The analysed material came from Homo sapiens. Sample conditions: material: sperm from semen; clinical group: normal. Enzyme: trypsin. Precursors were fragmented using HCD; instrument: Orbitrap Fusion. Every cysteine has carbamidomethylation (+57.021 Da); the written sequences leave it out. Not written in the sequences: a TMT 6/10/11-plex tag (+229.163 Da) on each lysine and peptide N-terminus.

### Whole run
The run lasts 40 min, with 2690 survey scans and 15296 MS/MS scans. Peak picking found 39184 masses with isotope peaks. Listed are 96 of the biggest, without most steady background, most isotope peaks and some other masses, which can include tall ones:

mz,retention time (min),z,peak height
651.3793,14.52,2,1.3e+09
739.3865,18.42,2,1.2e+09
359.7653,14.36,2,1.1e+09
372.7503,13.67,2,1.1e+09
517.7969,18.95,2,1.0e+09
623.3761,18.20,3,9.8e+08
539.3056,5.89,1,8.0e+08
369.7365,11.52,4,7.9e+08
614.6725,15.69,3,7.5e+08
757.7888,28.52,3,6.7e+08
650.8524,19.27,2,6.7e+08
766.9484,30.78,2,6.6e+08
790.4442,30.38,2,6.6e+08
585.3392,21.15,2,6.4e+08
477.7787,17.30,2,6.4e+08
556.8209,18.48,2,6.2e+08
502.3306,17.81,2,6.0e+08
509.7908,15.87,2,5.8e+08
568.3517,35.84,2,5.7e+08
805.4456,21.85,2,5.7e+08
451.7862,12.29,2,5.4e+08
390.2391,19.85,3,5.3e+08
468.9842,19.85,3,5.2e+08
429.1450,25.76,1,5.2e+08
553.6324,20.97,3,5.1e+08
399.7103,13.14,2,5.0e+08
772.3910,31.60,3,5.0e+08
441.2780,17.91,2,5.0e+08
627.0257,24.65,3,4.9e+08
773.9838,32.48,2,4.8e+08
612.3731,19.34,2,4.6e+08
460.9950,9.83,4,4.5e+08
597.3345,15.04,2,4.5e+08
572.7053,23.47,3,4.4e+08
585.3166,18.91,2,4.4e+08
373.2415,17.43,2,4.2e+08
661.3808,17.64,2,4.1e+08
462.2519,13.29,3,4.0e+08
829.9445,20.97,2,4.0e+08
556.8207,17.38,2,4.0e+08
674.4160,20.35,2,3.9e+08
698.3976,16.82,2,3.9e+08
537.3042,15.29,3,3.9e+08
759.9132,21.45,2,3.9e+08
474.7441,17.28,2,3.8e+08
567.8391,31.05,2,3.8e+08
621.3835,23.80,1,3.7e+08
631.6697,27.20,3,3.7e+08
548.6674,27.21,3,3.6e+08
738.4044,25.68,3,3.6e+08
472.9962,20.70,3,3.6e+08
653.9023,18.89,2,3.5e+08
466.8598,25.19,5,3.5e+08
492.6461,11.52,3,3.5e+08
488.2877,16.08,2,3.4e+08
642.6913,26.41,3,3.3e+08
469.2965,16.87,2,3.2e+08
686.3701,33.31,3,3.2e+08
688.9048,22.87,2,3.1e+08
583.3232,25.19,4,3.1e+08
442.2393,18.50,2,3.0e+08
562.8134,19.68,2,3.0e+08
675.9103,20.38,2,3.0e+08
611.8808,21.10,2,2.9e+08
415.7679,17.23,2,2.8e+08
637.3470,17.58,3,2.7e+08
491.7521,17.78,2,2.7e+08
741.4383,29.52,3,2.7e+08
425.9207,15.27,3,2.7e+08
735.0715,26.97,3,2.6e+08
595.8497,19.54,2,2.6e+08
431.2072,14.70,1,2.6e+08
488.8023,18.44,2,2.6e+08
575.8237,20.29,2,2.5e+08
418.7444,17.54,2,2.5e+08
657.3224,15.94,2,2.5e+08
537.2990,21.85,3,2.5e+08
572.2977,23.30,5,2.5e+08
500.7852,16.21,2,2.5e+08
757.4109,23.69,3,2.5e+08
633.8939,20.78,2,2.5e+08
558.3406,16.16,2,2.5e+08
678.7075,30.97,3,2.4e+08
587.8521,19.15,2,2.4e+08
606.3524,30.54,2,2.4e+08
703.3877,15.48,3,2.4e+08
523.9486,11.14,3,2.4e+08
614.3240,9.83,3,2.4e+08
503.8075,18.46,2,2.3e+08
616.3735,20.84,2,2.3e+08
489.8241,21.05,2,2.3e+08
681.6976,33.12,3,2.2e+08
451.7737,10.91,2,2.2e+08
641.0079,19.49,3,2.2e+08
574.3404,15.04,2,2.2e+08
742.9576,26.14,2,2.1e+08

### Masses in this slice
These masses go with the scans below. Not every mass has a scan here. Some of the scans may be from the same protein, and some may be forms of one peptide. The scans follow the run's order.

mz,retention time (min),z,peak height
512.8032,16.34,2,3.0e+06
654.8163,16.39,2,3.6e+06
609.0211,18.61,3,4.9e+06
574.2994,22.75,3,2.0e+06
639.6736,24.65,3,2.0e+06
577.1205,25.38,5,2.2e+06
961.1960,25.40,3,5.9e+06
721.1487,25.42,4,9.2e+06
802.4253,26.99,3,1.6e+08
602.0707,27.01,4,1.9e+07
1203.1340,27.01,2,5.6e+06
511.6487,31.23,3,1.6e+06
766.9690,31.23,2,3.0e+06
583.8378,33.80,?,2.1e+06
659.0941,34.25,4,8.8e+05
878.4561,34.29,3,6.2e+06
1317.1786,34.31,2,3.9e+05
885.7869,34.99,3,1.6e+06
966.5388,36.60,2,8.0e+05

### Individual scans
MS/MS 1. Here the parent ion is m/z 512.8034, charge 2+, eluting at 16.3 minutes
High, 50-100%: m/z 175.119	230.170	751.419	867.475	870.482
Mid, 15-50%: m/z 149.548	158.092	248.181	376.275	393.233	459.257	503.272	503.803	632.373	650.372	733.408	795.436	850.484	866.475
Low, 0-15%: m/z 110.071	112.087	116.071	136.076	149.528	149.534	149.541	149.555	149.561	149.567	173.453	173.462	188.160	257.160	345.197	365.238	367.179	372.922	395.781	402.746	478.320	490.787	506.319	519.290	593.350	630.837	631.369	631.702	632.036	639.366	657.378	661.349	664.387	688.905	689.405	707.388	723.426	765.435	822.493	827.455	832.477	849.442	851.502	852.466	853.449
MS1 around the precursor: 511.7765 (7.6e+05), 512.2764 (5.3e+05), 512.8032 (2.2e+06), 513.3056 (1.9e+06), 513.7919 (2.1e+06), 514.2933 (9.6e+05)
Proposed peptide: YISGTVR
Estimated probability: 98%
Other contenders: nothing close
Source protein: Brefeldin A-inhibited guanine nucleotide-exchange protein 1 (ARFGEF1, Q9Y6D6)
Assigned peaks: 112.087: immonium R-NH3, 136.076: immonium Y, 158.092: y1-NH3, 175.119: y1, 230.170: whole tag, 257.160: y2-NH3, 365.238: a1, 393.233: b1, 478.320: a2, 503.803: precursor-H2O++, 506.319: b2, 519.290: y5, 593.350: b3, 632.373: y6, 650.372: b4, 723.426: a5, 733.408: b5-H2O, 751.419: b5, 822.493: a6, 832.477: b6-H2O, 850.484: b6

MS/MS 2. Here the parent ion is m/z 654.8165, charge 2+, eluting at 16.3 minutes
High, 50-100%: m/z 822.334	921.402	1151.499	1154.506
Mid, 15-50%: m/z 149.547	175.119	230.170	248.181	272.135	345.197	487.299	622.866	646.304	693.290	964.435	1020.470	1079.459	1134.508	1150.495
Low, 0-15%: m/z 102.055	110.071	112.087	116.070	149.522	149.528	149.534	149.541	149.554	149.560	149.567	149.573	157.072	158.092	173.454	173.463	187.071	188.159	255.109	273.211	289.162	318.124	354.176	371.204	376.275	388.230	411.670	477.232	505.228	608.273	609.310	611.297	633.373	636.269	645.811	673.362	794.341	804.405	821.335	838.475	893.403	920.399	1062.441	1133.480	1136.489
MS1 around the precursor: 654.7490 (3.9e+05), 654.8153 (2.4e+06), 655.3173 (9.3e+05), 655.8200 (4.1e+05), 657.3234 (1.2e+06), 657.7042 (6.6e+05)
Proposed peptide: DCMGEVVNR
Estimated probability: 99%
Other contenders: nothing close
Source protein: Inositol polyphosphate 4-phosphatase type II (INPP4B, O15327)
Assigned peaks: 102.055: immonium E, 112.087: immonium R-NH3, 158.092: y1-NH3, 175.119: y1, 187.071: internal GE, 230.170: whole tag, 272.135: y2-NH3, 289.162: y2, 345.197: b1, 371.204: y3-NH3, 388.230: y3, 477.232: a2, 487.299: y4, 505.228: b2, 608.273: a3, 636.269: b3, 645.811: precursor-H2O++, 646.304: precursor-NH3++, 673.362: y6, 693.290: b4, 794.341: a5, 804.405: y7, 822.334: b5, 893.403: a6, 921.402: b6, 964.435: y8, 1020.470: b7, 1134.508: b8

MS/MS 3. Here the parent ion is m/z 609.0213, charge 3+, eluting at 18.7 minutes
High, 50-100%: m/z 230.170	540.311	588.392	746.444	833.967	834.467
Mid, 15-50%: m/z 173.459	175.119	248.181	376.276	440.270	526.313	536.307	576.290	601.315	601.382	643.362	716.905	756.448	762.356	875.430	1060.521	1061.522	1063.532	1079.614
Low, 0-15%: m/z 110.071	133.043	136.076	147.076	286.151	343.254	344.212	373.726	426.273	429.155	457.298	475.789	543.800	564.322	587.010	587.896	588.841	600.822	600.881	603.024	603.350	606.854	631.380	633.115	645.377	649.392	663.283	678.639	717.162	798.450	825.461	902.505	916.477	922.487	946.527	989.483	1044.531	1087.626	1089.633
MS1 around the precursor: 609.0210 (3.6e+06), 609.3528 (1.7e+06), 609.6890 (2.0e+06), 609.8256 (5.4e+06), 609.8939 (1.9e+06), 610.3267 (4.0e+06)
Proposed peptide: YKEAEPLCK
Estimated probability: 99%
Other contenders: nothing close
Source protein: Kinesin light chain 1 (KLC1, Q07866) (or a close relative)
Assigned peaks: 133.043: immonium C(cam), 136.076: immonium Y, 230.170: whole tag, 373.726: y4++, 376.276: y1, 440.270: b3++, 475.789: b4++, 536.307: y2, 540.311: b5++, 588.841: b6++, 603.024: precursor-H2O+++, 603.350: precursor-NH3+++, 631.380: y3-H2O, 645.377: b7++, 649.392: y3, 746.444: y4, 946.527: y6, 1079.614: b5
Probable second peptide in the scan: NLGELCQR [z=2] - 175.119: y1, 457.298: b2, 576.290: y4, 643.362: b4, 756.448: b5, 762.356: y6, 916.477: b6, 1044.531: b7

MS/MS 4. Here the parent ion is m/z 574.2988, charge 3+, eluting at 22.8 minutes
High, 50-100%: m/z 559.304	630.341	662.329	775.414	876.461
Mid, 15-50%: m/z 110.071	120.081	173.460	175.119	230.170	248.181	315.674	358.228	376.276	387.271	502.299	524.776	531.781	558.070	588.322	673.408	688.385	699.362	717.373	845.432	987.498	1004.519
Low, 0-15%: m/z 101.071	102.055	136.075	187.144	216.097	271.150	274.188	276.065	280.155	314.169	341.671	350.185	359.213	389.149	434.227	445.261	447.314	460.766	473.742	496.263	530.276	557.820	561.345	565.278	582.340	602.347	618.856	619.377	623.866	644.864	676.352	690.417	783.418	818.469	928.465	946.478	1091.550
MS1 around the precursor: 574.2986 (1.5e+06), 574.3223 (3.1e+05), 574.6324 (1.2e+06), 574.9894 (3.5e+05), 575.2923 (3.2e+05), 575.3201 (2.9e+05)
Proposed peptide: QSNASQTLCDIVR
Estimated probability: 99%
Other contenders: nothing close
Source protein: Serine/threonine-protein phosphatase 6 regulatory subunit 2 (PPP6R2, O75170)
Assigned peaks: 101.071: immonium Q, 175.119: y1, 216.097: internal SQ, 230.170: whole tag, 274.188: y2, 276.065: internal CD, 358.228: b1, 387.271: y3, 389.149: internal LCD, 445.261: b2, 502.299: y4, 559.304: b3, 602.347: a4, 630.341: b4, 662.329: y5, 699.362: b5-H2O, 717.373: b5, 775.414: y6, 845.432: b6, 876.461: y7, 928.465: b7-H2O, 946.478: b7, 987.498: y8-NH3, 1004.519: y8, 1091.550: y9

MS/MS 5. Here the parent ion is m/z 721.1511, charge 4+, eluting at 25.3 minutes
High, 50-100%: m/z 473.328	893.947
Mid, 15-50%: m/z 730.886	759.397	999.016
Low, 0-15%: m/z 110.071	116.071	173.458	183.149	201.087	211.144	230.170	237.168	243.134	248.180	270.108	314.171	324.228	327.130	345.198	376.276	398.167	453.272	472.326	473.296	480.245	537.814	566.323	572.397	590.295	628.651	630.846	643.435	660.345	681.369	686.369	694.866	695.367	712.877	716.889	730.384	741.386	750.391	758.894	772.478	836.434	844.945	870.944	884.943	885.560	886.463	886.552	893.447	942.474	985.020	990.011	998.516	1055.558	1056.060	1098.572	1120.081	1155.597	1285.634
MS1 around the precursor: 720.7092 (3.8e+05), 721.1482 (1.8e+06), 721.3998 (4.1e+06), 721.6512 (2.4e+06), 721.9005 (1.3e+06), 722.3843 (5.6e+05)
Proposed peptide: ASEAKEGEEAGPGDPLLEAVPK
Estimated probability: 99%
Other contenders: nothing close
Source protein: Hsp90 co-chaperone Cdc37 (CDC37, Q16543)
Assigned peaks: 183.149: internal PL-CO, 201.087: internal EA, 211.144: internal PL, 230.170: whole tag, 237.168: y2++, 243.134: internal LE, 270.108: internal PGD, 314.171: internal LEA, 324.228: internal PLL, 327.130: internal GPGD, 376.276: y1, 453.272: internal PLLE, 473.296: b5++, 473.328: y2, 480.245: internal PGDPL, 537.814: b6++, 566.323: b7++, 572.397: y3, 630.846: b8++, 643.435: y4, 686.369: b9-H2O++, 695.367: b9++, 716.889: precursor-NH3++++, 730.886: b10++, 750.391: b11-H2O++, 759.397: b11++, 772.478: y5, 836.434: b13++, 884.943: b14-H2O++, 885.560: y6, 893.947: b14++, 942.474: b15++, 990.011: b16-H2O++, 999.016: b16++, 1055.558: b17++, 1056.060: b17++ 13C, 1120.081: b18++, 1155.597: b19++

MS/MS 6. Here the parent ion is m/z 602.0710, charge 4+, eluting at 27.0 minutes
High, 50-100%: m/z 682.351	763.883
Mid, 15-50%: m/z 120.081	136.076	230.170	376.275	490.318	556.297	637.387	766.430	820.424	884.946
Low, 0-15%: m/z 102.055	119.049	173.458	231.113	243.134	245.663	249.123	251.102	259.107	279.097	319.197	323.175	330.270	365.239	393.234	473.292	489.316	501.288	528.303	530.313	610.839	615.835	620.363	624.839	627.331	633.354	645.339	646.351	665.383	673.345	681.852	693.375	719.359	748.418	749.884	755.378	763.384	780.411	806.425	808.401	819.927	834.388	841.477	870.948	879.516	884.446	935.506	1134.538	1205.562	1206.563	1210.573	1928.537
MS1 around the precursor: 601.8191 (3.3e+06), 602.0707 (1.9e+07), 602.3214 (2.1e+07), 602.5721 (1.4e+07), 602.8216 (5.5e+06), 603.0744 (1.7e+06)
Proposed peptide: YYYDGKDYIEFNK
Estimated probability: 99%
Other contenders: nothing close
Source protein: Zinc-alpha-2-glycoprotein (AZGP1, P25311)
Assigned peaks: 102.055: immonium E, 120.081: immonium F, 136.076: immonium Y, 230.170: whole tag, 243.134: internal IE, 245.663: y2++, 251.102: internal YD-CO, 279.097: internal YD, 319.197: y3++, 365.239: a1, 376.275: y1, 393.234: b1, 473.292: y2-NH3, 490.318: y2, 528.303: a2, 530.313: internal DGK, 556.297: b2, 615.835: b6-H2O++, 620.363: y3-NH3, 624.839: b6++, 637.387: y3, 645.339: internal DGKD, 673.345: b7-H2O++, 682.351: b7++, 693.375: internal YDGK, 719.359: b3, 748.418: y4-H2O, 763.883: b8++, 766.430: y4, 820.424: b9++, 834.388: b4, 879.516: y5, 884.946: b10++

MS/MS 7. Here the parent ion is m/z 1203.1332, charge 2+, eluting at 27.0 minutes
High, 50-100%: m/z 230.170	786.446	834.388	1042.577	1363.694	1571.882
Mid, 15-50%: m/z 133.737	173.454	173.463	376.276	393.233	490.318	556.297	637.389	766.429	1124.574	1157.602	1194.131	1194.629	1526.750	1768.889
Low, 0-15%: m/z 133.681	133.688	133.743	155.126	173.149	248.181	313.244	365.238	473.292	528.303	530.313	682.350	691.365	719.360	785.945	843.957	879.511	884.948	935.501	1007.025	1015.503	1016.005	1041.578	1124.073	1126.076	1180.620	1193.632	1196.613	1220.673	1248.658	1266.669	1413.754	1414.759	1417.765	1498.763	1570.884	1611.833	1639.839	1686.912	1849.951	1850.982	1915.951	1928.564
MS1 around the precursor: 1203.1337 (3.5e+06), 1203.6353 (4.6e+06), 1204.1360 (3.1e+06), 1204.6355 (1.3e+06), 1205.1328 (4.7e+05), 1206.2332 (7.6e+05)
Same neutral mass as scan 6, at another charge and at about the same time. The peaks in common include that scan's b4, b7++, b10++, y1, y2, y3, y4 and y5.
Proposed peptide: YYYDGKDYIEFNK
Estimated probability: 99%
Other contenders: nothing close
Source protein: Zinc-alpha-2-glycoprotein (AZGP1, P25311)
Assigned peaks: 230.170: whole tag, 365.238: a1, 376.276: y1, 393.233: b1, 473.292: y2-NH3, 490.318: y2, 528.303: a2, 530.313: internal DGK, 556.297: b2, 637.389: y3, 682.350: b7++, 691.365: a3, 719.360: b3, 766.429: y4, 786.446: y9++, 834.388: b4, 843.957: y10++, 879.511: y5, 884.948: b10++, 1007.025: y12++, 1015.503: b12++, 1016.005: b12++ 13C, 1042.577: y6, 1157.602: y7, 1194.131: precursor-H2O++, 1194.629: precursor-NH3++, 1220.673: a6, 1248.658: b6, 1363.694: b7, 1498.763: a8, 1526.750: b8, 1571.882: y9, 1639.839: b9, 1686.912: y10, 1768.889: b10, 1915.951: b11

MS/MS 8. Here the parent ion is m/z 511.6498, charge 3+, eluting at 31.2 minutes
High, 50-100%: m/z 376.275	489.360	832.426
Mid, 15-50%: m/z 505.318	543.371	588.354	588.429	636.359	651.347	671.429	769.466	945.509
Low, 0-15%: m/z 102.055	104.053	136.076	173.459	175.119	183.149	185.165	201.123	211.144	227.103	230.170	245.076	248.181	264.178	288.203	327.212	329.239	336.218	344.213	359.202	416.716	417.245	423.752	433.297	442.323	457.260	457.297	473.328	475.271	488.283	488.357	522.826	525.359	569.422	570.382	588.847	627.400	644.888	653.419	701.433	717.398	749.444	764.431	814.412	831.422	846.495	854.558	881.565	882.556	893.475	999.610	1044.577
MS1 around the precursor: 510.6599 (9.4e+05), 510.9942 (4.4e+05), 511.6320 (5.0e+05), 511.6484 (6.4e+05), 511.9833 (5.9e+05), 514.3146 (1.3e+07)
Proposed peptide: ASSLEDLVLK
Estimated probability: 99%
Other contenders: nothing close
Source protein: Superkiller complex protein 2 (SKIC2, Q15477)
Assigned peaks: 102.055: immonium E, 201.123: internal SL, 230.170: whole tag, 245.076: internal ED, 376.275: y1, 457.260: b3-H2O, 475.271: b3, 489.360: y2, 588.354: b4, 588.429: y3, 717.398: b5, 814.412: b6-H2O, 832.426: b6, 945.509: b7, 1044.577: b8
Probable second peptide in the scan: VLTPELYAELR [z=3] - 175.119: y1, 288.203: y2, 417.245: y3, 442.323: b2, 488.283: y4, 543.371: b3, 651.347: y5, 764.431: y6, 769.466: b5, 893.475: y7

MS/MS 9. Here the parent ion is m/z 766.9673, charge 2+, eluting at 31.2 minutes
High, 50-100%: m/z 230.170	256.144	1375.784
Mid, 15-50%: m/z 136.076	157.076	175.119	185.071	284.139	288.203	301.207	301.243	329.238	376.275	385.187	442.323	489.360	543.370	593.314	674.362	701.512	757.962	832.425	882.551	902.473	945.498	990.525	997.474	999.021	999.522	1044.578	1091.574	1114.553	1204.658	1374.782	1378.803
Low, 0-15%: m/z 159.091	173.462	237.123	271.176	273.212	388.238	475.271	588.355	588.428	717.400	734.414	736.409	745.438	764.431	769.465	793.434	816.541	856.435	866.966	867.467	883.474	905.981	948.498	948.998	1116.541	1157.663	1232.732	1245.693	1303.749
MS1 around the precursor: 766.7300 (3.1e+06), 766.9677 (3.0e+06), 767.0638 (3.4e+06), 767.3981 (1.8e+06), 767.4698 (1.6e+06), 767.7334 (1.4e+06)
Same neutral mass as scan 8, at another charge and at about the same time. The peaks in common include scan 8's b3, b4, b5, b6, b8, y1, y2 and y3.
Proposed peptide: ASSLEDLVLK
Estimated probability: 99%
Other contenders: nothing close
Source protein: Superkiller complex protein 2 (SKIC2, Q15477)
Assigned peaks: 230.170: whole tag, 273.212: a1, 301.207: b1, 376.275: y1, 388.238: b2, 475.271: b3, 489.360: y2, 588.355: b4, 588.428: y3, 701.512: y4, 717.400: b5, 757.962: precursor-H2O++, 816.541: y5, 832.425: b6, 1044.578: b8, 1157.663: b9, 1232.732: y9
Probable second peptide in the scan: VLTPELYAELR [z=2] - 175.119: y1, 288.203: y2, 442.323: b2, 543.370: b3, 764.431: y6, 769.465: b5, 882.551: b6, 990.525: y8, 1091.574: y9, 1204.658: y10, 1245.693: b9

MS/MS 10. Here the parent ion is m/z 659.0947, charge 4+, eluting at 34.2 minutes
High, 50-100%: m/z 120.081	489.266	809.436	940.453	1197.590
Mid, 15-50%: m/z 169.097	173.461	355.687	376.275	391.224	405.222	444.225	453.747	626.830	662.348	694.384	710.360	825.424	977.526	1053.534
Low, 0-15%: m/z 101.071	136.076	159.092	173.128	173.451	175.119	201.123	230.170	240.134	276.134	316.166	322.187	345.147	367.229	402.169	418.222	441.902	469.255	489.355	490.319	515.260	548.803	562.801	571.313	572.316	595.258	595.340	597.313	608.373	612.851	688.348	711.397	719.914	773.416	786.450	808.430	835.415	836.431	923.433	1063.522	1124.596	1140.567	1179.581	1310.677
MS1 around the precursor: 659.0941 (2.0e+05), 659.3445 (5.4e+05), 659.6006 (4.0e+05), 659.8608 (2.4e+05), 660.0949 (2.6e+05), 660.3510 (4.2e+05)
Proposed peptide: HVEDVPAFQALGSLN[+0.9840]DLQFFR
Estimated probability: 99%
Other contenders: nothing close
Source protein: Zinc-alpha-2-glycoprotein (AZGP1, P25311)
Assigned peaks: 101.071: immonium Q, 120.081: immonium F, 169.097: internal PA, 173.128: internal SL-CO, 175.119: y1, 201.123: internal SL, 230.170: whole tag, 276.134: internal FQ, 316.166: internal PAF, 322.187: y2, 355.687: b4++, 367.229: b1, 405.222: b5++, 444.225: internal PAFQ, 453.747: b6++, 469.255: y3, 489.266: b7++, 515.260: internal PAFQA, 562.801: b8++, 595.340: b3, 597.313: y4, 626.830: b9++, 662.348: b10++, 710.360: b4, 809.436: b5, 825.424: y6, 923.433: y7-NH3, 940.453: y7, 977.526: b7, 1053.534: y8, 1124.596: b8, 1140.567: y9, 1179.581: y10-H2O, 1197.590: y10, 1310.677: y11

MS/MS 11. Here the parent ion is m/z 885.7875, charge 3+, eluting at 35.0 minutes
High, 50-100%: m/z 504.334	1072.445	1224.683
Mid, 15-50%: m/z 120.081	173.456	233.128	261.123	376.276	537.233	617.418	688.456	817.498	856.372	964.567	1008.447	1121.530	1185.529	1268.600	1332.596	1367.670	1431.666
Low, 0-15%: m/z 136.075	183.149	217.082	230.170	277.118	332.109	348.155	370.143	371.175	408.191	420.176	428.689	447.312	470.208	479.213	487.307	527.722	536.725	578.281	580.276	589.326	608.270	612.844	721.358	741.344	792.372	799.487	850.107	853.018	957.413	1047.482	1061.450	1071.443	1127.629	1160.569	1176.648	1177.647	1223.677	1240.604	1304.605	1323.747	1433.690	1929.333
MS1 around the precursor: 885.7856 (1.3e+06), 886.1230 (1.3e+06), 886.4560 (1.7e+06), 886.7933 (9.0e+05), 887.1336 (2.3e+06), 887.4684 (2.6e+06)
Proposed peptide: M[+15.9949]SNYDTDLFVPYFEAIQK
Estimated probability: 99%
Other contenders: nothing close
Source protein: Alanine--tRNA ligase, cytoplasmic (AARS1, P49588)
Assigned peaks: 120.081: immonium F, 136.075: immonium Y, 217.082: internal DT, 230.170: whole tag, 233.128: internal PY-CO, 261.123: internal PY, 277.118: internal FE, 332.109: internal DTD, 348.155: internal FEA, 376.276: y1, 408.191: internal PYF, 487.307: y2-NH3, 504.334: y2, 537.233: internal PYFE, 578.281: b3, 608.270: internal PYFEA, 612.844: y8++, 617.418: y3, 688.456: y4, 721.358: internal PYFEAI, 741.344: b4, 792.372: b5-CH4SO, 799.487: y5-H2O, 817.498: y5, 856.372: b5, 957.413: b6, 964.567: y6, 1008.447: b7-CH4SO, 1072.445: b7, 1121.530: b8-CH4SO, 1127.629: y7, 1185.529: b8, 1224.683: y8, 1268.600: b9-CH4SO, 1304.605: a9, 1323.747: y9, 1332.596: b9, 1367.670: b10-CH4SO, 1431.666: b10

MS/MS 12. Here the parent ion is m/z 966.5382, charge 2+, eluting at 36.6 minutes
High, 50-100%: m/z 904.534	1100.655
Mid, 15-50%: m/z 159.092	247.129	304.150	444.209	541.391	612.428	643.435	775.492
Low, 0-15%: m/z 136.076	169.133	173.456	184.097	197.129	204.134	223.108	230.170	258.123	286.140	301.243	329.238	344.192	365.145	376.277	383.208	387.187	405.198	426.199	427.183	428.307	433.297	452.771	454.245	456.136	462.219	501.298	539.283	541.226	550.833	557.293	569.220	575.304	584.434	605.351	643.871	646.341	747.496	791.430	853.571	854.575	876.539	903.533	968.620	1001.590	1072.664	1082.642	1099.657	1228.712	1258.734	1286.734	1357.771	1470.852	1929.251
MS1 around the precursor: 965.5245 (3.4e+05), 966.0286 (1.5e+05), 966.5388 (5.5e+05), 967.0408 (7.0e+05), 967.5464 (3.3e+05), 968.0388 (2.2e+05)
Proposed peptide: none found

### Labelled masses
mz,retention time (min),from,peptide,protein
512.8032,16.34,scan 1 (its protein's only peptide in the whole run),YISGTVR,ARFGEF1 (rests on one peptide)
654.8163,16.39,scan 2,DCMGEVVNR,INPP4B
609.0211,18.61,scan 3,YKEAEPLCK,KLC1 (or a close relative)
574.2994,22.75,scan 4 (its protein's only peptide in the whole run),QSNASQTLCDIVR,PPP6R2 (rests on one peptide)
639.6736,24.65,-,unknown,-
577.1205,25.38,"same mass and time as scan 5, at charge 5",ASEAKEGEEAGPGDPLLEAVPK,CDC37
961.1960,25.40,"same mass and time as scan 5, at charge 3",ASEAKEGEEAGPGDPLLEAVPK,CDC37
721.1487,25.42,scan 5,ASEAKEGEEAGPGDPLLEAVPK,CDC37
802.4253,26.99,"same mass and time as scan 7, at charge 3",YYYDGKDYIEFNK,AZGP1
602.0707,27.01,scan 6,YYYDGKDYIEFNK,AZGP1
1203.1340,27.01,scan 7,YYYDGKDYIEFNK,AZGP1
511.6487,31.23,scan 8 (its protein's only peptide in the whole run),ASSLEDLVLK,SKIC2 (rests on one peptide)
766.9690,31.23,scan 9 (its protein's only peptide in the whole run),ASSLEDLVLK,SKIC2 (rests on one peptide)
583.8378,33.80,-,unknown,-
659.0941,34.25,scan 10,HVEDVPAFQALGSLN[+0.9840]DLQFFR,AZGP1
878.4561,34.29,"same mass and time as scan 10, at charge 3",HVEDVPAFQALGSLN[+0.9840]DLQFFR,AZGP1
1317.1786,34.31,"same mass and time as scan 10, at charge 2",HVEDVPAFQALGSLN[+0.9840]DLQFFR,AZGP1
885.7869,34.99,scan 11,M[+15.9949]SNYDTDLFVPYFEAIQK,AARS1
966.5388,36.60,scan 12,unknown,-

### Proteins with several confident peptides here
- Scans 6, 7 and 10: 2 peptides of Zinc-alpha-2-glycoprotein (AZGP1, P25311). These scans cover residues 40-60 and 137-149 of its 298 residues.